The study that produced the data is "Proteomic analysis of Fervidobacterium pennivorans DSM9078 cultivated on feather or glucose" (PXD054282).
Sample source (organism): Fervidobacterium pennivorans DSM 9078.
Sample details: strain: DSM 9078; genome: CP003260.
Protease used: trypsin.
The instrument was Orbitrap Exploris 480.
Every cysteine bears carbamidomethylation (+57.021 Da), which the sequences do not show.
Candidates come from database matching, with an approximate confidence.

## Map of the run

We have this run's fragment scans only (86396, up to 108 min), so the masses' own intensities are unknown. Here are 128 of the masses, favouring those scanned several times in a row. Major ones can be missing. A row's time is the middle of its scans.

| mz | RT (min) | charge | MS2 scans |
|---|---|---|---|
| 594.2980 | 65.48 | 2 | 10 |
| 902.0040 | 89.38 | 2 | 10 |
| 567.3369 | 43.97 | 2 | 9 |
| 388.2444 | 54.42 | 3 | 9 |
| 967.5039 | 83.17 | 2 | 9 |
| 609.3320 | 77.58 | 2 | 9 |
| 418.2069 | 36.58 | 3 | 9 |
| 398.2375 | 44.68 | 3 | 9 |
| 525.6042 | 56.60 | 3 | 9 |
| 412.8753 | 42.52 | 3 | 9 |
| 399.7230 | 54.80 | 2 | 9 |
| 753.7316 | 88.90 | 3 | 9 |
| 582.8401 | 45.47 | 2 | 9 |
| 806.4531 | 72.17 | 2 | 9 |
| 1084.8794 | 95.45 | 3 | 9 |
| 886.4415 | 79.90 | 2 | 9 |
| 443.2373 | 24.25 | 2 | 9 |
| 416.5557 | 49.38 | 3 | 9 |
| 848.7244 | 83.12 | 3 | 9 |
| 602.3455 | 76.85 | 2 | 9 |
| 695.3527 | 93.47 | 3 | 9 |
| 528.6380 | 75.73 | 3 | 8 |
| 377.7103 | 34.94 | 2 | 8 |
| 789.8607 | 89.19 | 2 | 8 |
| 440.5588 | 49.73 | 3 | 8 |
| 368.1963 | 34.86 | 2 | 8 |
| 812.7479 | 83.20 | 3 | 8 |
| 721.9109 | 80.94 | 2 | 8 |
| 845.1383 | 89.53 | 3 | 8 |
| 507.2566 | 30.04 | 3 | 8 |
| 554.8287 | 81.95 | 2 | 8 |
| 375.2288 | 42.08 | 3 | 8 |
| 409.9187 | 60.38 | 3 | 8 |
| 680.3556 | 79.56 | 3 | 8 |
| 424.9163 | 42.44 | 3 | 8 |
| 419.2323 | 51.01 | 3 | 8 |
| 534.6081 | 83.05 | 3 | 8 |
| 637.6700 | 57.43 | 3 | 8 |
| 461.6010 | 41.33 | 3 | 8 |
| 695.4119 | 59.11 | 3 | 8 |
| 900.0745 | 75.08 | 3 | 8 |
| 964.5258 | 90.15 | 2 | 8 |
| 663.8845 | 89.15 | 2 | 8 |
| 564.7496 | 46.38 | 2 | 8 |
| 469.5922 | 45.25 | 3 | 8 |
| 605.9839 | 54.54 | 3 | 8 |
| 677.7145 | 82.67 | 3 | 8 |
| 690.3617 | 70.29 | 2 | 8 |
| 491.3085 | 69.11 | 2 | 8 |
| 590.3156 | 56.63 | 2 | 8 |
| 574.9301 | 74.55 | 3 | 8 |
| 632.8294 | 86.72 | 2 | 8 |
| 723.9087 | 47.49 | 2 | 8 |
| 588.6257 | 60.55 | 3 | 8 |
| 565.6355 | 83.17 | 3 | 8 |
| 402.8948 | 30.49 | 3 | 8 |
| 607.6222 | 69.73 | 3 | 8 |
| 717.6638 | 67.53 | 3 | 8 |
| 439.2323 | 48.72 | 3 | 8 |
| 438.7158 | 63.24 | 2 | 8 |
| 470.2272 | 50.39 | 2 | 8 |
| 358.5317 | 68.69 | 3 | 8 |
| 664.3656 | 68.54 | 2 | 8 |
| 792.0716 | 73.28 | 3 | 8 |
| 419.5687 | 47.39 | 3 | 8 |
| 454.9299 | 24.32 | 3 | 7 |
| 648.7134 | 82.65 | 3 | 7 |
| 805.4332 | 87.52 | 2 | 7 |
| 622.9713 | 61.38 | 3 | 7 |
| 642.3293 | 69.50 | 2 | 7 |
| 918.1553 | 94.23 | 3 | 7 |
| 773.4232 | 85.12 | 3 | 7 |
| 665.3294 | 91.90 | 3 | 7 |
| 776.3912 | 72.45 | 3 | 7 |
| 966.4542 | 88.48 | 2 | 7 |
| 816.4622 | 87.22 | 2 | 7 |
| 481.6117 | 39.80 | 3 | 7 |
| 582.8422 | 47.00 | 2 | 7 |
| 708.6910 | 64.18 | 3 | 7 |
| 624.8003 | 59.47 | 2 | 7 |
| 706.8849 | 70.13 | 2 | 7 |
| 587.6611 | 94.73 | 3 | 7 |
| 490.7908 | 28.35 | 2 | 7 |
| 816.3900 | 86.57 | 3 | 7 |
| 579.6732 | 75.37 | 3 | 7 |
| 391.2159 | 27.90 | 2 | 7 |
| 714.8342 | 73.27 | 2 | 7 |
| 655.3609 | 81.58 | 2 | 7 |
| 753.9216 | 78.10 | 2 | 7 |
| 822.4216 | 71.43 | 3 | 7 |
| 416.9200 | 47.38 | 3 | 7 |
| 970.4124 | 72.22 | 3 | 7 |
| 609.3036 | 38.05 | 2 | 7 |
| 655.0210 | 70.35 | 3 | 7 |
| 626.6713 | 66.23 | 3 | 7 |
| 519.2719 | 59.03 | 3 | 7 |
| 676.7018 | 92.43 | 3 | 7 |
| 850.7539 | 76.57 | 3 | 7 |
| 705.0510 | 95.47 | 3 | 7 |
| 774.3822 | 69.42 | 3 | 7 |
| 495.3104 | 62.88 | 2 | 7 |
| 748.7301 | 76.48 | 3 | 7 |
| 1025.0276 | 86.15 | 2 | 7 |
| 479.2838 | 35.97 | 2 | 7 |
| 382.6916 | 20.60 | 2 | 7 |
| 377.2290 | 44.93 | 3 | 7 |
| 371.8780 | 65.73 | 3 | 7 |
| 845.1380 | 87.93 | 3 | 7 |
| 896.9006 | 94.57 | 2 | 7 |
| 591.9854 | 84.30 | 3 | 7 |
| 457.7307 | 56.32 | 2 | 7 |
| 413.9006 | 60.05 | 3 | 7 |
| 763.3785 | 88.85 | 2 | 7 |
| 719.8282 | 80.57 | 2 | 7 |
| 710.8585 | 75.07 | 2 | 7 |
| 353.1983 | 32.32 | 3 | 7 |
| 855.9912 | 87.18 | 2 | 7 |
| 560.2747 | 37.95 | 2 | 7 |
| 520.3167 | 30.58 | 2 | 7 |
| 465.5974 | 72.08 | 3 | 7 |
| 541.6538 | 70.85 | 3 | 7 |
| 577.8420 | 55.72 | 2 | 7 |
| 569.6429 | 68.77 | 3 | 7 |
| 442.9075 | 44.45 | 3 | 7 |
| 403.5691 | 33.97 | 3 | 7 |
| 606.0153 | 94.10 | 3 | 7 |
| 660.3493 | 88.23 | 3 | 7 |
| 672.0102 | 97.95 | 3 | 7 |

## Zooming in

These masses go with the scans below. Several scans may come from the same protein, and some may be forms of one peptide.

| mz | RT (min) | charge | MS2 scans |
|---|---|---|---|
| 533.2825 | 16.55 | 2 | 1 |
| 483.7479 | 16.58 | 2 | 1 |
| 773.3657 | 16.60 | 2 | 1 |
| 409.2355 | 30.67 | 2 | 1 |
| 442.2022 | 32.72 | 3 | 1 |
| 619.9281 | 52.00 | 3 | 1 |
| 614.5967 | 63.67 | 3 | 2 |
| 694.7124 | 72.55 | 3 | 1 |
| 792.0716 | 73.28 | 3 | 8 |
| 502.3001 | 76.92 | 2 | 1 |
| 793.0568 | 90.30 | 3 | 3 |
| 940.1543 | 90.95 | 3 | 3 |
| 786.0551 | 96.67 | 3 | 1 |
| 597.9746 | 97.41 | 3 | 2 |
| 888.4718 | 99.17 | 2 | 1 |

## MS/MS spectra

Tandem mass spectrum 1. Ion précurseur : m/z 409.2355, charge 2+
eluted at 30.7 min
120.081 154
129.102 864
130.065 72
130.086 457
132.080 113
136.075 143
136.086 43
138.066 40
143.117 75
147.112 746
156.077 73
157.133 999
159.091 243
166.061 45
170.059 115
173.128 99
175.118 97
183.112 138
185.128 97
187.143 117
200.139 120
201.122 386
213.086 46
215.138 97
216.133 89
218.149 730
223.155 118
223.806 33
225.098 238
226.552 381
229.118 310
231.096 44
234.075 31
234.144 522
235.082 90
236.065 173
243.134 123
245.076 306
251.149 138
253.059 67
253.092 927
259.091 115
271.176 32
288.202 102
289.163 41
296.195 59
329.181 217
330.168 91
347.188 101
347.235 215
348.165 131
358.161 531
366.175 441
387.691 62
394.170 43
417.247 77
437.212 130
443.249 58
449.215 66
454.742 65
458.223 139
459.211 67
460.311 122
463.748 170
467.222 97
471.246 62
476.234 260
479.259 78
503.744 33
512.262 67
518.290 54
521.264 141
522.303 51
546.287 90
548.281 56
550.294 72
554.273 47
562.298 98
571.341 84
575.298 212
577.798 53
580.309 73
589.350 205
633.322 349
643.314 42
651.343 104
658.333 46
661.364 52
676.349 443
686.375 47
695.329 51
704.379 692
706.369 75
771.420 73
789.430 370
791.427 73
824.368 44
Peptide matches:
  LDEIISK (confidence 0.45)
  LDEILSK (confidence 0.45)
  IDEIISK (confidence 0.05)
The sequence fits with Ile and with Leu.
Marked peaks, taking the likeliest candidate:
129.102	y1-H2O+
130.086	y1-NH3+
147.112	y1+
201.122	a2+
216.133	y2-H2O+
229.118	b2+
234.144	y2+
330.168	a3+
358.161	b3+
443.249	a4+
460.311	y4+
471.246	b4+
571.341	y5-H2O+
589.350	y5+
686.375	y6-H2O+
704.379	y6+
Likely co-fragmented peptide: ALDHLTVEEAK, charge 3, m/z 409.22; its peaks: b2+ 185.128, y2+ 218.149, y3+ 347.188, b4+ 437.212, y4+ 476.234, b5+ 550.294, y5+ 575.298, b6+ 651.343, y6+ 676.349, y7+ 789.430

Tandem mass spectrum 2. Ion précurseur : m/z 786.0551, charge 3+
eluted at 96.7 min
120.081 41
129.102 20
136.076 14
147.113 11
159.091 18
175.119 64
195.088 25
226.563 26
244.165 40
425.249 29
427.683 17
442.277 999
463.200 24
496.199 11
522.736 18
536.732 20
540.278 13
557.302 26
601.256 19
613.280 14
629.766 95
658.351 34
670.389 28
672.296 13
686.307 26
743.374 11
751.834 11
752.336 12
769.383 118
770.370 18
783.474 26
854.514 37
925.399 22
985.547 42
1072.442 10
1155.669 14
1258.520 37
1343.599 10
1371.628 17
Peptide matches:
  GHDDRICAFEGIMALLNAQPK (confidence 0.99)
Marked peaks:
120.081	Imm-F
129.102	y1-H2O+
147.113	y1+
195.088	b2+
244.165	y2+
425.249	y4-H2O+
427.683	b7++
463.200	b8++
536.732	b9++
540.278	y5-NH3+
557.302	y5+
601.256	b10++
629.766	b11++
670.389	y6+
686.307	b12++
751.834	b13++
752.336	b13++ iso1
783.474	y7+
854.514	y8+
925.399	b8+
985.547	y9+
1155.669	y11+
1258.520	b11+
1371.628	b12+

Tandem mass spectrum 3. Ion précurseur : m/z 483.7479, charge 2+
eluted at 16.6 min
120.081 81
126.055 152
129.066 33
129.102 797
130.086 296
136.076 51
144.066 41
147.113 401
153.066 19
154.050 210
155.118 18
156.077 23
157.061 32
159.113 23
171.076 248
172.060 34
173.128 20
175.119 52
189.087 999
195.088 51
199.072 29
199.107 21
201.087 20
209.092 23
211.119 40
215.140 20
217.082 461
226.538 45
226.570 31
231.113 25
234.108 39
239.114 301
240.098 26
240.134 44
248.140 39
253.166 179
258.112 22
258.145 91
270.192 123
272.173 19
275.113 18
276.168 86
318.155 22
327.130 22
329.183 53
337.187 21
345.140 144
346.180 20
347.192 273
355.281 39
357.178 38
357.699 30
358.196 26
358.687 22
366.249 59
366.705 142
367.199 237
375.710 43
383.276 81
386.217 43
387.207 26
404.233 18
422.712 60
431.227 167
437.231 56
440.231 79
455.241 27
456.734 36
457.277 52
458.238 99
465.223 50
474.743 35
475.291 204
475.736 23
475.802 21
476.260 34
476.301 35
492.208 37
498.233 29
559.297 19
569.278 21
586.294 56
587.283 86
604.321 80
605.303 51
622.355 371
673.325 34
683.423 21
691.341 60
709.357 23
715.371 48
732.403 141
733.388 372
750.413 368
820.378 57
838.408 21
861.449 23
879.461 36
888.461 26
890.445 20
Peptide matches:
  SEQFKAEK (confidence 0.99)
Marked peaks:
120.081	Imm-F
129.102	y1-H2O+
130.086	y1-NH3+
147.113	y1+
189.087	a2+
199.072	b2-H2O+
201.087	int. AE
217.082	b2+
258.145	y2-H2O+
276.168	int. FK
327.130	b3-H2O+
329.183	y3-H2O+
345.140	b3+
347.192	y3+
366.705	y6-H2O++
367.199	y6-NH3++
375.710	y6++
431.227	y7-H2O++
440.231	y7++
457.277	y4-H2O+
474.743	precursor-H2O++
475.291	y4+
492.208	b4+
622.355	y5+
673.325	b6-H2O+
691.341	b6+
732.403	y6-H2O+
733.388	y6-NH3+
750.413	y6+
820.378	b7+
861.449	y7-H2O+
879.461	y7+

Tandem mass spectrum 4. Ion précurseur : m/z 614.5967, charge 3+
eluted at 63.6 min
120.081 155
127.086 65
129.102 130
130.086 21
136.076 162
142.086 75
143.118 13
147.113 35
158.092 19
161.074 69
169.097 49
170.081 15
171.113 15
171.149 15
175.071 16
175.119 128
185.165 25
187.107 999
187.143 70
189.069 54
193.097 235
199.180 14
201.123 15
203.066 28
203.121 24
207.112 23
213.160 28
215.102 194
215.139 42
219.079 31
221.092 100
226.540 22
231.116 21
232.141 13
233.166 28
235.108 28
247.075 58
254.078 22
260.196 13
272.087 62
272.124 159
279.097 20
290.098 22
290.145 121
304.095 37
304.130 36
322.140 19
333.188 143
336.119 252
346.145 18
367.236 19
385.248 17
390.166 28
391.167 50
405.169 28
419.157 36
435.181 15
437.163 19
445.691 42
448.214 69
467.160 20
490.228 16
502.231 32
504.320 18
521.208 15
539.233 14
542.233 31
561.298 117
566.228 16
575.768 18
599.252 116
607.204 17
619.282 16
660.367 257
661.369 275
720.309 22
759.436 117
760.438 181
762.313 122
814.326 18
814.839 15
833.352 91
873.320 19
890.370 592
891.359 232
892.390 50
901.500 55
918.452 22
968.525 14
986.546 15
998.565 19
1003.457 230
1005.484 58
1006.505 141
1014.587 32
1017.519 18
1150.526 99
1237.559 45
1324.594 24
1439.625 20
Peptide matches:
  DVGMDSSFIGAYGHDDR (confidence 0.99)
Marked peaks:
120.081	Imm-F
136.076	Imm-Y
143.118	int. IG-CO
158.092	y1-NH3+
161.074	int. GM-CO
171.113	int. IG
175.071	int. SS
175.119	y1+
187.107	a2+
189.069	int. GM
203.066	int. DS
207.112	int. SF-CO
215.102	b2+
219.079	int. MD-CO
235.108	int. SF
247.075	int. MD
272.087	int. DSS-H2O
272.124	b3+
290.098	int. DSS
290.145	y2+
304.095	int. GMD
304.130	int. SSF-H2O
322.140	int. SSF
405.169	y3+
437.163	int. DSSF
445.691	y8++
502.231	y9++
542.233	y4+
575.768	y10++
599.252	y5+
619.282	y11++
720.309	y13++
762.313	y6+
833.352	y7+
890.370	y8+
1003.457	y9+
1150.526	y10+
1237.559	y11+
1324.594	y12+
1439.625	y13+
Likely co-fragmented peptide: GYDMVVLDTGR, charge 2, m/z 613.30; its peaks: b2+ 221.092, y2+ 232.141, y3+ 333.188, b3+ 336.119, y4+ 448.214, b4+ 467.160, y5+ 561.298, b5+ 566.228, y6+ 660.367, y7+ 759.436

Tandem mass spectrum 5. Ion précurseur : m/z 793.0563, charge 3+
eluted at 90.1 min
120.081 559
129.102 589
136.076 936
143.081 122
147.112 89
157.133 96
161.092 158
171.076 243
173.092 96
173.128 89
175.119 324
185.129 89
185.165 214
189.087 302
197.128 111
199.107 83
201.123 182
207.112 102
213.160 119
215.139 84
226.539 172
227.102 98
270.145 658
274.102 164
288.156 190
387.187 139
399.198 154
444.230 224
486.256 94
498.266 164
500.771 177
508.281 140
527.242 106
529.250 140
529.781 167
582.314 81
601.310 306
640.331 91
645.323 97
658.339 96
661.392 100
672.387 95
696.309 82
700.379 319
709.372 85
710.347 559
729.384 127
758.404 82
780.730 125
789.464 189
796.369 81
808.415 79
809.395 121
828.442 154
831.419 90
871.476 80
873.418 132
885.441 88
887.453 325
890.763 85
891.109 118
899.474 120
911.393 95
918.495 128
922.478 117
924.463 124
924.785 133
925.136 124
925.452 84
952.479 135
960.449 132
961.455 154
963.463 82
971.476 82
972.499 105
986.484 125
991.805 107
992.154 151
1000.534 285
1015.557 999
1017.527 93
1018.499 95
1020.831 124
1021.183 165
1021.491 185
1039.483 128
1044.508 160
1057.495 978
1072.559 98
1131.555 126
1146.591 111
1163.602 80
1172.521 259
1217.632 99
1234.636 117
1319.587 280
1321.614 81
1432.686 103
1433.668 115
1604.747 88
Peptide matches:
  STVLSADVTALFDPSYPDVHDK (confidence 0.99)
Marked peaks:
120.081	Imm-F
129.102	y1-H2O+
136.076	Imm-Y
147.112	y1+
161.092	a2+
171.076	b2-H2O+
189.087	b2+
270.145	b3-H2O+
274.102	int. SAD
288.156	b3+
387.187	int. LSAD
399.198	y3+
498.266	y4+
529.250	y9++
710.347	y6+
873.418	y7+
960.449	y8+
961.455	y8+ iso1
1039.483	y9-H2O+
1057.495	y9+
1172.521	y10+
1319.587	y11+
1432.686	y12+
1604.747	y14+

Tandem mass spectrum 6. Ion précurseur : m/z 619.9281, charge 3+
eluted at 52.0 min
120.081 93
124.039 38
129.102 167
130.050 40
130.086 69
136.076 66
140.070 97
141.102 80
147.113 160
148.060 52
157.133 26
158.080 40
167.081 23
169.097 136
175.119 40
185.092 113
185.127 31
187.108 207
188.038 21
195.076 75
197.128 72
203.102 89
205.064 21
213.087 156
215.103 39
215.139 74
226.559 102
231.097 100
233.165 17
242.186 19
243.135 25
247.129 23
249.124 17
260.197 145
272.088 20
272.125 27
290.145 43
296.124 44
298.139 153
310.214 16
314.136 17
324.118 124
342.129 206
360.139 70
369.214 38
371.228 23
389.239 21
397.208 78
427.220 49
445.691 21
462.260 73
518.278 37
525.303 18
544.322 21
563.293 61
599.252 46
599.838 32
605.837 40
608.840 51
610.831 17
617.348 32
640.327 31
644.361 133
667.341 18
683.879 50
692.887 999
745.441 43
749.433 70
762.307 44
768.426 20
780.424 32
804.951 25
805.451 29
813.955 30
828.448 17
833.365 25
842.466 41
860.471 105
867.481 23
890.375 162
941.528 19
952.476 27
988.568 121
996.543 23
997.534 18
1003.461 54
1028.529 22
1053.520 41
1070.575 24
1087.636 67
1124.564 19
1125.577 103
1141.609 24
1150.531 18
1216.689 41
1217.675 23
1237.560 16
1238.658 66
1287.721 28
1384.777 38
Against scan 4, the neutral mass is about 15.99 Da heavier. Shared peaks include that scan's y1+, y2+, y5+, y8+, y8++, y9+, y10+ and y11+.
Peptide matches:
  DVGM(ox)DSSFIGAYGHDDR (confidence 0.90)
Marked peaks:
120.081	Imm-F
136.076	Imm-Y
175.119	y1+
187.108	a2+
215.103	b2+
272.125	b3+
290.145	y2+
445.691	y8++
599.252	y5+
890.375	y8+
1003.461	y9+
1150.531	y10+
1237.560	y11+
Likely co-fragmented peptide: ETEIPAEVKDKVEEIK, charge 3, m/z 619.67; its peaks: y1+ 147.113, b2+ 231.097, y2+ 260.197, b3+ 360.139, y3+ 389.239, y4+ 518.278, y5+ 617.348, y6+ 745.441, y7+ 860.471, y8+ 988.568, y9+ 1087.636, y11+ 1287.721, y12+ 1384.777

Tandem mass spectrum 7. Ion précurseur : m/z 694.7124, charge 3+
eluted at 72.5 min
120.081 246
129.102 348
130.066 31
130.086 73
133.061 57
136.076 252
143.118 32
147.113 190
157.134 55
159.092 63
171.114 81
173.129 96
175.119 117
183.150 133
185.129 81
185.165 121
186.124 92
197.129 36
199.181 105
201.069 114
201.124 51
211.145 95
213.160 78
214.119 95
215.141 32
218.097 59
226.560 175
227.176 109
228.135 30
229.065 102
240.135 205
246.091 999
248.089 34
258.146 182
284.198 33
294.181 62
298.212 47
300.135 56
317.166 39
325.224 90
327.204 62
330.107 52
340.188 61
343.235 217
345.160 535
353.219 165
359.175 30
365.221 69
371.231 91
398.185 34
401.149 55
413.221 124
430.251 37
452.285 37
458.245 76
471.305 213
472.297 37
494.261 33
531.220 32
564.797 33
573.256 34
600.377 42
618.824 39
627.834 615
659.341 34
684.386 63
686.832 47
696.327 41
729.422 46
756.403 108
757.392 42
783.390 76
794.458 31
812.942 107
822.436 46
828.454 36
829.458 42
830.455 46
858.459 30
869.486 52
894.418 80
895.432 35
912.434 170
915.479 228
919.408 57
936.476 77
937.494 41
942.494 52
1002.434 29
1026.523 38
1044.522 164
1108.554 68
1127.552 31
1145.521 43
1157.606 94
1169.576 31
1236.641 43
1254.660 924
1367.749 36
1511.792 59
Peptide matches:
  MNVILGSIPLEGEEKEPVK (confidence 0.99)
Marked peaks:
129.102	y1-H2O+
130.086	y1-NH3+
143.118	int. LG-CO
147.113	y1+
171.114	int. LG
173.129	int. SI-CO
183.150	int. IP-CO
185.165	int. VI-CO
186.124	int. NV-CO
197.129	int. PV
199.181	int. IL-CO
201.124	int. SI
211.145	int. IP
213.160	int. VI
214.119	int. NV
218.097	a2+
227.176	int. IL
229.065	b2-NH3+
240.135	int. EK-H2O
246.091	b2+
258.146	int. EK
284.198	int. ILG
317.166	a3+
325.224	y3-H2O+
327.204	int. NVI
340.188	int. PLE
343.235	y3+
345.160	b3+
371.231	int. ILGS
430.251	a4+
458.245	b4+
600.377	y5+
618.824	y11-H2O++
627.834	y11++
729.422	y6+
756.403	y14++
812.942	y15++
858.459	y7+
869.486	y16++
915.479	y8+
1044.522	y9+
1157.606	y10+
1236.641	y11-H2O+
1254.660	y11+
1367.749	y12+
1511.792	y14+

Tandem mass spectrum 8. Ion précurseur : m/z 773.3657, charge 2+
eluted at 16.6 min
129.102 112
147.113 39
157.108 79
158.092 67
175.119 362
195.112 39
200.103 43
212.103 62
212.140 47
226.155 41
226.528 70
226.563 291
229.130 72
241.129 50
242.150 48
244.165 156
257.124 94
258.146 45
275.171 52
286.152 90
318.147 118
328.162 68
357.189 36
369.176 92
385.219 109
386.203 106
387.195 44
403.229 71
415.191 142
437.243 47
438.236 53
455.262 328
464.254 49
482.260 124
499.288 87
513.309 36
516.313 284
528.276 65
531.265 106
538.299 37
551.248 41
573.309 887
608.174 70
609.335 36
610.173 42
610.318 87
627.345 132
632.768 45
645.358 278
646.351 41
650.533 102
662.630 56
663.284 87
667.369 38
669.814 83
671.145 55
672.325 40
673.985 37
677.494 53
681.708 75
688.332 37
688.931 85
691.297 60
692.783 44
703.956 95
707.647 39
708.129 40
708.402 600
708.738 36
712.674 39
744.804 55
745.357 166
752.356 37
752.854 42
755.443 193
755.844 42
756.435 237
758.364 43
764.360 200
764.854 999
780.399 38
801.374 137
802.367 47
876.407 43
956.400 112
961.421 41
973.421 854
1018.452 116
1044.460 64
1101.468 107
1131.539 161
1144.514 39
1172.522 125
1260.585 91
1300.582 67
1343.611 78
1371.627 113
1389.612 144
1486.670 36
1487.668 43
Peptide matches:
  REEIGSEGDAGAQAR (confidence 0.99)
Marked peaks:
157.108	y1-H2O+
158.092	y1-NH3+
175.119	y1+
200.103	int. AQ
229.130	y2-NH3+
257.124	int. GAQ
258.146	int. IGS
286.152	b2+
328.162	int. AGAQ
357.189	y3-NH3+
387.195	a3+
415.191	b3+
528.276	b4+
551.248	b11++
573.309	y6+
672.325	b6+
688.332	y7+
745.357	y8+
764.360	precursor-H2O++
764.854	precursor-NH3++
801.374	b7+
956.400	b9-NH3+
961.421	y10+
973.421	b9+
1018.452	y11+
1044.460	b10+
1101.468	b11+
1131.539	y12+
1144.514	a12+
1172.522	b12+
1260.585	y13+
1300.582	b13+
1343.611	a14+
1371.627	b14+
1389.612	y14+

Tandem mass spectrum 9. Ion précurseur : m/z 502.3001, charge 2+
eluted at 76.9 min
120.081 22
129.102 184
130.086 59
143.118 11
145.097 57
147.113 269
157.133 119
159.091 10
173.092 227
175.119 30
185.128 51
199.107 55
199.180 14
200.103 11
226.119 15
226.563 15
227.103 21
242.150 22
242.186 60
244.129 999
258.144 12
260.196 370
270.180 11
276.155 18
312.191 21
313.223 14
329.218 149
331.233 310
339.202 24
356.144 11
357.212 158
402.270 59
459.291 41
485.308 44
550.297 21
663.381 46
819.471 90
Peptide matches:
  AIGVILFDR (confidence 0.90)
Marked peaks:
120.081	Imm-F
157.133	a2+
175.119	y1+
185.128	b2+
242.150	b3+
550.297	y4+
663.381	y5+
819.471	y7+

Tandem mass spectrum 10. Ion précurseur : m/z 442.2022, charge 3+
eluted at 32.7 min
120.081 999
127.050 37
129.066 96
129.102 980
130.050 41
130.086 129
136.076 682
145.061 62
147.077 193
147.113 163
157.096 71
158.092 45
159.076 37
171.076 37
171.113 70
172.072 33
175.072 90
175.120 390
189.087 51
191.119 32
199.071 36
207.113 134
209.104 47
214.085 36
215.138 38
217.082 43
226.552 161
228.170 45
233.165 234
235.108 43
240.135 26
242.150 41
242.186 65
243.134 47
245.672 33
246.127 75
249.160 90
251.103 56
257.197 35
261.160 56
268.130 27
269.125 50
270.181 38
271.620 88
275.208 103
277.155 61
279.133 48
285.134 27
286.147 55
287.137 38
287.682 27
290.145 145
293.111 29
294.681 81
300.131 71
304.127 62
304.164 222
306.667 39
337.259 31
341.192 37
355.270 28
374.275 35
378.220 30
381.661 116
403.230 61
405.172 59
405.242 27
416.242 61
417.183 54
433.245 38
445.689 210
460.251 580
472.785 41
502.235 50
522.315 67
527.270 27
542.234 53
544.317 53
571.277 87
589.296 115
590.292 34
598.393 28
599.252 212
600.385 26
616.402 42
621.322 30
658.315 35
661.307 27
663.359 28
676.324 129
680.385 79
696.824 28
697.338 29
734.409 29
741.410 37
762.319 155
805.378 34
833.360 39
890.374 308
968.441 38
Relative to scan 4, the neutral mass is about 517.18 Da lighter. Recurring here: scan 4's y3+, y4+, y5+, y6+, y7+, y8+, y8++ and y9++.
Peptide matches:
  SSFIGAYGHDDR (confidence 0.99)
Marked peaks:
120.081	Imm-F
129.066	int. GA
136.076	Imm-Y
147.077	a2+
158.092	y1-NH3+
171.113	int. IG
175.072	b2+
175.120	y1+
207.113	int. SF-CO
233.165	int. FI-CO
235.108	int. SF
242.150	int. IGA
261.160	int. FI
271.620	y4++
290.145	y2+
300.131	y5++
304.127	b3-H2O+
381.661	y6++
405.172	y3+
417.183	y7++
445.689	y8++
502.235	y9++
542.234	y4+
599.252	y5+
762.319	y6+
833.360	y7+
890.374	y8+

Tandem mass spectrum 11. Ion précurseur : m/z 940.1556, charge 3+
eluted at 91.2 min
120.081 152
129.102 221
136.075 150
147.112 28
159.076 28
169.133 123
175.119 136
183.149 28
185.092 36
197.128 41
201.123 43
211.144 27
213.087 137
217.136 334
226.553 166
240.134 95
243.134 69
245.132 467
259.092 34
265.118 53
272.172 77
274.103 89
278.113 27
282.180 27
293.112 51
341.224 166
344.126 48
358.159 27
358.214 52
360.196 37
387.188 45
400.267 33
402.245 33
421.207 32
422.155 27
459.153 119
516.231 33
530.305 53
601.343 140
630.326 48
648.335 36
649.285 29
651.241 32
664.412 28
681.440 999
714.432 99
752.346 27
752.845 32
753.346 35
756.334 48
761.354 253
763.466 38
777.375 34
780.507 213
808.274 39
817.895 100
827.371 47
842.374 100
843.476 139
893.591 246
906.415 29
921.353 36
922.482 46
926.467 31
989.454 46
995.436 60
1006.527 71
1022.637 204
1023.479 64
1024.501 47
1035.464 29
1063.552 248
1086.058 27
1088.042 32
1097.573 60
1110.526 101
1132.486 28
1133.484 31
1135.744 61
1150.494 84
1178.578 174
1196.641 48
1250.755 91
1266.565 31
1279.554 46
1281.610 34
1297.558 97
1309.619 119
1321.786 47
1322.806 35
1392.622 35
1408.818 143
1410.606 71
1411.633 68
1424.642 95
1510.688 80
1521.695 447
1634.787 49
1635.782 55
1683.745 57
Peptide matches:
  EKYNIEEEDFISADLELVPALKPR (confidence 0.99)
Marked peaks:
120.081	Imm-F
136.075	Imm-Y
175.119	y1+
240.134	b2-H2O+
272.172	y2+
274.103	int. SAD
282.180	int. PAL
341.224	y6++
358.159	int. DLE
387.188	int. ISAD
400.267	y3+
421.207	b3+
630.326	b5-H2O+
648.335	b5+
649.285	b10++
664.412	y6-NH3+
681.440	y6+
777.375	b6+
780.507	y7+
842.374	b14++
893.591	y8+
906.415	b7+
1022.637	y9+
1035.464	b8+
1086.058	y19++
1132.486	b9-H2O+
1133.484	b9-H2O+ iso1
1150.494	b9+
1250.755	y11+
1279.554	b10-H2O+
1297.558	b10+
1321.786	y12+
1392.622	b11-H2O+
1408.818	y13+
1683.745	b14+
Likely co-fragmented peptide: YEEFKPSNPFDDQLSPVAWEMYK, charge 3, m/z 940.77; its peaks: y1+ 147.112, b2+ 293.112, b3+ 422.155, y5+ 756.334, y6+ 827.371, y9+ 1110.526

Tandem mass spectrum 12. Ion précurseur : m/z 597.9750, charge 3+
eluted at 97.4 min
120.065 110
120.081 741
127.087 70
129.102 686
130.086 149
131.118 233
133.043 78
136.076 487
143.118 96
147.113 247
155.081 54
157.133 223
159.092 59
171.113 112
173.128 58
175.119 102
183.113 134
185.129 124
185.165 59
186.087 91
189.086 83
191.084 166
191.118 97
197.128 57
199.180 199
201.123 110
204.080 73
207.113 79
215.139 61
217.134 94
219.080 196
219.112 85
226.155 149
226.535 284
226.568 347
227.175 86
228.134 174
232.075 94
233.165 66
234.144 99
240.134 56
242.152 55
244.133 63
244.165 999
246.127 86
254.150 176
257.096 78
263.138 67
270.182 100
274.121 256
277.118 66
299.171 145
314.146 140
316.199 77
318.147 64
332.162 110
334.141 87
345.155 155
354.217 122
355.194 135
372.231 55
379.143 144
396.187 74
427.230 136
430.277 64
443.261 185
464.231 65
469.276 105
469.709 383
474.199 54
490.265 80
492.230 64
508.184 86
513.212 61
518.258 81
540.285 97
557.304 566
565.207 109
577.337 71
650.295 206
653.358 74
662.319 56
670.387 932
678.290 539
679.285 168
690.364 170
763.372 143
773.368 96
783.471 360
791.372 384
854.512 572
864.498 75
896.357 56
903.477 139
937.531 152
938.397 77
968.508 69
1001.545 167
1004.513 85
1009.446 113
Against scan 2, the neutral mass is about 564.24 Da lighter. Recurring here: scan 2's y1+, y2+, y5+, y6+, y7+ and y8+.
Peptide matches:
  ICAFEGIM(ox)ALLNAQPK (confidence 0.99)
Marked peaks:
120.081	Imm-F
129.102	y1-H2O+
130.086	y1-NH3+
133.043	Imm-C(cam)
143.118	int. GI-CO
147.113	y1+
157.133	int. AL-CO
171.113	int. GI
185.129	int. AL
186.087	int. NA
191.084	int. M(ox)A-CO
191.118	int. AF-CO
199.180	int. LL-CO
204.080	int. CA-CO
219.080	int. M(ox)A
219.112	int. AF
226.155	y2-H2O+
227.175	int. LL
228.134	int. LN
232.075	int. CA
244.165	y2+
246.127	a2+
274.121	b2+
277.118	int. FE
299.171	int. LNA
314.146	int. NAQ
318.147	int. GIM(ox)
332.162	int. IM(ox)A
334.141	int. FEG
345.155	b3+
355.194	y3-NH3+
379.143	int. CAF
427.230	int. LNAQ
443.261	y4+
464.231	a4+
492.230	b4+
508.184	int. CAFE
557.304	y5+
650.295	a6+
653.358	y6-NH3+
670.387	y6+
678.290	b6+
773.368	b7-H2O+
783.471	y7+
791.372	b7+
854.512	y8+
1001.545	y9+
1009.446	b9+

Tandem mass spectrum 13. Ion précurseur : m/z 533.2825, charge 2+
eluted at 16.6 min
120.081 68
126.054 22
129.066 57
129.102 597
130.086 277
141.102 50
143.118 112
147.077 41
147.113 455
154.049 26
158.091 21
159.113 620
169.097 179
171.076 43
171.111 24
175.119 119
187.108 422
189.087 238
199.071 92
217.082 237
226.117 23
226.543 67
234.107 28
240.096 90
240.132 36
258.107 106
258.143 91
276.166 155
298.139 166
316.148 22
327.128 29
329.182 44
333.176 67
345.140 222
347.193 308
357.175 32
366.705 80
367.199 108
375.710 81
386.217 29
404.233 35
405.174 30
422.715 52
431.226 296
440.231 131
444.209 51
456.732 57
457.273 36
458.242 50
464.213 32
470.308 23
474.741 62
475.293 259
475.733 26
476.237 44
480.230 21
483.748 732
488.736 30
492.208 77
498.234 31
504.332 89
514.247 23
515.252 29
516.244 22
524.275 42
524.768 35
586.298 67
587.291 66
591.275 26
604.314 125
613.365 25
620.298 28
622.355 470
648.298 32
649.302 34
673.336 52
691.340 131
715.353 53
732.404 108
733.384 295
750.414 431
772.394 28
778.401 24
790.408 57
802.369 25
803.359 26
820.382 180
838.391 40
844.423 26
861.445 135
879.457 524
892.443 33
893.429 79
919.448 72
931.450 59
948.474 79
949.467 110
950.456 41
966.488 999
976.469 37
Relative to scan 3, this peptide measures about 99.07 Da heavier. Shared peaks include scan 3's y1+, y3+, y5+, y6+, y6++, y7+ and y7++. Moved by the same mass: scan 3's b2+ to 316.148 (b3+ here), b3+ to 444.209 (b4+ here), b4+ to 591.275 (b5+ here), b6+ to 790.408 (b7+ here), b7+ to 919.448 (b8+ here).
Peptide matches:
  VSEQFKAEK (confidence 0.99)
Marked peaks:
120.081	Imm-F
129.102	y1-H2O+
130.086	y1-NH3+
147.113	y1+
159.113	a2+
169.097	b2-H2O+
187.108	b2+
189.087	int. SE-CO
199.071	int. SE-H2O
217.082	int. SE
240.096	int. EQ-H2O
258.107	int. EQ
258.143	y2-H2O+
298.139	b3-H2O+
316.148	b3+
327.128	int. SEQ-H2O
329.182	y3-H2O+
345.140	int. SEQ
347.193	y3+
366.705	y6-H2O++
367.199	y6-NH3++
375.710	y6++
405.174	int. EQF
431.226	y7-H2O++
440.231	y7++
444.209	b4+
457.273	y4-H2O+
474.741	y8-H2O++
483.748	y8++
492.208	int. SEQF
524.275	precursor-H2O++
524.768	precursor-NH3++
591.275	b5+
622.355	y5+
732.404	y6-H2O+
733.384	y6-NH3+
750.414	y6+
772.394	b7-H2O+
790.408	b7+
861.445	y7-H2O+
879.457	y7+
919.448	b8+
948.474	y8-H2O+
949.467	y8-NH3+
966.488	y8+

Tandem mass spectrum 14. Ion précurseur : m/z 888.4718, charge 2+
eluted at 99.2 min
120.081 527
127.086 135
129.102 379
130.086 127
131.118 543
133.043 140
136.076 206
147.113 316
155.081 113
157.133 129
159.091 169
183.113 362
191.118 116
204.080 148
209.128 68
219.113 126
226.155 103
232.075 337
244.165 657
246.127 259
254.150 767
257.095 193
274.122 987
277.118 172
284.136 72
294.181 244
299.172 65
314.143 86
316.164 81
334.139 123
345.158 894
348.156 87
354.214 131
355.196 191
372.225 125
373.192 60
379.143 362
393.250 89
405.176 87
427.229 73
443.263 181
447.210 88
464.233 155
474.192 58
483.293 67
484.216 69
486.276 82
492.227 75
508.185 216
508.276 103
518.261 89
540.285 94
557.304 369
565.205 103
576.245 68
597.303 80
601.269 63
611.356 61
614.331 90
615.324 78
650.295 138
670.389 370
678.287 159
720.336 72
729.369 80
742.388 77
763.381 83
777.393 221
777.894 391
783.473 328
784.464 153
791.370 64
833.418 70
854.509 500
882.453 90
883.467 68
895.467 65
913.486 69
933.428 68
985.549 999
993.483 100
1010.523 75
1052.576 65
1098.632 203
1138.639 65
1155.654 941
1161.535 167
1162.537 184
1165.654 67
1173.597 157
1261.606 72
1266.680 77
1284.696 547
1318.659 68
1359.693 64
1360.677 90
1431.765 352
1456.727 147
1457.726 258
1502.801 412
Against scan 12, the neutral mass is about 15.97 Da lighter. The peaks in common include that scan's b7+, y1+, y2+, y4+, y5+, y6+, y7+ and y8+. Moved by the same mass: that scan's y9+ to 985.549.
Peptide matches:
  ICAFEGIMALLNAQPK (confidence 0.90)
Marked peaks:
120.081	Imm-F
129.102	y1-H2O+
130.086	y1-NH3+
133.043	Imm-C(cam)
147.113	y1+
191.118	int. AF-CO
204.080	int. CA-CO
219.113	int. AF
226.155	y2-H2O+
232.075	int. CA
244.165	y2+
246.127	a2+
274.122	b2+
277.118	int. FE
299.172	int. LNA
334.139	int. FEG
345.158	b3+
348.156	int. AFE
354.214	y3-H2O+
355.196	y3-NH3+
372.225	y3+
373.192	int. GIMA
379.143	int. CAF
405.176	int. AFEG
427.229	int. LNAQ
443.263	y4+
464.233	a4+
492.227	b4+
508.185	int. CAFE
557.304	y5+
650.295	a6+
670.389	y6+
678.287	b6+
763.381	a7+
783.473	y7+
791.370	b7+
854.509	y8+
985.549	y9+
1098.632	y10+
1155.654	y11+
1266.680	y12-H2O+
1284.696	y12+
1431.765	y13+
1502.801	y14+

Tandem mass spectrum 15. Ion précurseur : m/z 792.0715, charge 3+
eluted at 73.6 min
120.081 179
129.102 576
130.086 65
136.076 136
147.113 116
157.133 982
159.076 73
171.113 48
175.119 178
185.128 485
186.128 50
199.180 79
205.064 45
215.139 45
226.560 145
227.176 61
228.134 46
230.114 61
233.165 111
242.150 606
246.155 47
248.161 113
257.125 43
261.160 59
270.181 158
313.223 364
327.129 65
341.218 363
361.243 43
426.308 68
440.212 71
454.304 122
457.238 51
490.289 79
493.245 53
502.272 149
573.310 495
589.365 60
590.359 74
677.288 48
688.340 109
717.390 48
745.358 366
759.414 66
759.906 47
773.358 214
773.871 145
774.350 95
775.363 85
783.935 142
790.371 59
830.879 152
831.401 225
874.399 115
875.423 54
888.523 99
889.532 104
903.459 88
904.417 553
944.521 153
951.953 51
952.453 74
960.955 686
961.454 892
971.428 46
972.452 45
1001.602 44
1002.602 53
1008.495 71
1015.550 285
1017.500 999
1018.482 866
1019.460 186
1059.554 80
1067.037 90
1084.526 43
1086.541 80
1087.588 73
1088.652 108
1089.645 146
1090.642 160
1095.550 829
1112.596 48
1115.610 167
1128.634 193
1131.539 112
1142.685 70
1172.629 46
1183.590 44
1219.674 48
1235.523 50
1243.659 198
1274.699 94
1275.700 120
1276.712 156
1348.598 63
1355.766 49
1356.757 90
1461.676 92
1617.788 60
Compared with scan 8, the neutral mass is about 828.48 Da heavier. The peaks in common include scan 8's y1+, y6+, y7+, y8+ and y12+. Moved by the same mass: that scan's b3+ to 1243.659 (b11+ here), b4+ to 1356.757 (b12+ here).
Peptide matches:
  AIGVILFDREEIGSEGDAGAQAR (confidence 0.99)
Marked peaks:
120.081	Imm-F
157.133	a2+
171.113	int. IG
175.119	y1+
185.128	b2+
199.180	int. IL-CO
227.176	int. IL
233.165	int. LF-CO
242.150	b3+
246.155	y2+
257.125	int. GAQ
261.160	int. LF
270.181	int. IGV
313.223	a4+
341.218	b4+
426.308	a5+
454.304	b5+
502.272	y5+
573.310	y6+
688.340	y7+
745.358	y8+
773.358	y15++
830.879	y16++
874.399	y9+
904.417	y17++
951.953	y18-H2O++
952.453	y18-NH3++
960.955	y18++
961.454	y18++ iso1
1008.495	y19-H2O++
1017.500	y19++
1067.037	y20++
1086.541	y21-H2O++
1095.550	y21++
1131.539	y12+
1243.659	b11+
1356.757	b12+
Likely co-fragmented peptide: QTNLLALNASIEAAR, charge 2, m/z 792.94; its peaks: b2+ 230.114, b4+ 457.238, y7+ 717.390, y9+ 944.521, y10+ 1015.550, y11+ 1128.634, y13+ 1355.766

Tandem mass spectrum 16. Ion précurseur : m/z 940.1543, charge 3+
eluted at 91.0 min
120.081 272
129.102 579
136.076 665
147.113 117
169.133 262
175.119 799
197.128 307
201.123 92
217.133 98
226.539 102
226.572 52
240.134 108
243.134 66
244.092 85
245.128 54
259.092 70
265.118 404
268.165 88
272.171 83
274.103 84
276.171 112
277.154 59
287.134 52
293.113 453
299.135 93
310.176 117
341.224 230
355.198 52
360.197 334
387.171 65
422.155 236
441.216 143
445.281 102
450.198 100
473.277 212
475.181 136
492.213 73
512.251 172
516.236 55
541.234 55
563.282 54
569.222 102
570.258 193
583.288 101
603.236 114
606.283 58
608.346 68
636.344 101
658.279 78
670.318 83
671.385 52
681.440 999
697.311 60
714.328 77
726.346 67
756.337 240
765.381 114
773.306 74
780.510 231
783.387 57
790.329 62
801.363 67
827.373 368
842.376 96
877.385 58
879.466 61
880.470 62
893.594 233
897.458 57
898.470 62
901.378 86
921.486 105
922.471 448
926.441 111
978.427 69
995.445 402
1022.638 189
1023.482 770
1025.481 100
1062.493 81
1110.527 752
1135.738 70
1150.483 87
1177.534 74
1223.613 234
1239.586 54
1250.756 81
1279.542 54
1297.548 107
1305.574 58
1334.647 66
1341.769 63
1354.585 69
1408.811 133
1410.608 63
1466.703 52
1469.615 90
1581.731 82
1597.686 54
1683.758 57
Same precursor as scan 11 and at about the same time. Shared peaks include scan 11's y2+, y6+, y6++, y7+, y8+, y9+, y11+ and y13+.
Peptide matches:
  EKYNIEEEDFISADLELVPALKPR (confidence 0.90)
Marked peaks:
120.081	Imm-F
136.076	Imm-Y
175.119	y1+
240.134	b2-H2O+
268.165	int. VPA
272.171	y2+
274.103	int. SAD
341.224	y6++
681.440	y6+
697.311	b11-NH3++
780.510	y7+
842.376	b14++
893.594	y8+
1022.638	y9+
1135.738	y10+
1150.483	b9+
1250.756	y11+
1279.542	b10-H2O+
1297.548	b10+
1408.811	y13+
1683.758	b14+
Likely co-fragmented peptide: YEEFKPSNPFDDQLSPVAWEMYK, charge 3, m/z 940.77; its peaks: y1+ 147.113, b2+ 293.113, y2+ 310.176, b3+ 422.155, y3+ 441.216, b4+ 569.222, y4+ 570.258, y5+ 756.337, y6+ 827.373, y7+ 926.441, b8+ 995.445, y9+ 1110.527, y10+ 1223.613, y12+ 1466.703, b12+ 1469.615, y13+ 1581.731, b13+ 1597.686

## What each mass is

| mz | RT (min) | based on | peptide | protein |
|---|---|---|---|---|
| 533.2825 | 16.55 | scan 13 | VSEQFKAEK | M18 family aminopeptidase (H9UBK6) |
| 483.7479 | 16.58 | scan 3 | SEQFKAEK | M18 family aminopeptidase (H9UBK6) |
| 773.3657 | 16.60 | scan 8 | REEIGSEGDAGAQAR | M18 family aminopeptidase (H9UBK6) |
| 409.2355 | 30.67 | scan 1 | LDEIISK (I or L uncertain) | M18 family aminopeptidase (H9UBK6) |
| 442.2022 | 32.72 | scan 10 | SSFIGAYGHDDR | M18 family aminopeptidase (H9UBK6) |
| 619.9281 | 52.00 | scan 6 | DVGM(ox)DSSFIGAYGHDDR | M18 family aminopeptidase (H9UBK6) |
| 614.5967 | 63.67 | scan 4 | DVGMDSSFIGAYGHDDR | M18 family aminopeptidase (H9UBK6) |
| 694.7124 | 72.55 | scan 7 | MNVILGSIPLEGEEKEPVK | M18 family aminopeptidase (H9UBK6) |
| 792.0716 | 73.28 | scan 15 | AIGVILFDREEIGSEGDAGAQAR | M18 family aminopeptidase (H9UBK6) |
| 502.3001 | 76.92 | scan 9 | AIGVILFDR | M18 family aminopeptidase (H9UBK6) |
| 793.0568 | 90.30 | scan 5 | STVLSADVTALFDPSYPDVHDK | M18 family aminopeptidase (H9UBK6) |
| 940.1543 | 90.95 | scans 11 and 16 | EKYNIEEEDFISADLELVPALKPR | M18 family aminopeptidase (H9UBK6) |
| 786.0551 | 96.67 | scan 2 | GHDDRICAFEGIMALLNAQPK | M18 family aminopeptidase (H9UBK6) |
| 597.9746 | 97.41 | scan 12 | ICAFEGIM(ox)ALLNAQPK | M18 family aminopeptidase (H9UBK6) |
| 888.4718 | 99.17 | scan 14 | ICAFEGIMALLNAQPK | M18 family aminopeptidase (H9UBK6) |

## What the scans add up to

- Scans 1, 2, 3, 4, 5, 6, 7, 8, 9, 10, 11, 12, 13, 14, 15 and 16: 13 peptides of M18 family aminopeptidase (Ferpe_0782, H9UBK6). These scans cover residues 171-198, 207-263, 266-288 and 310-338 of its 447 residues.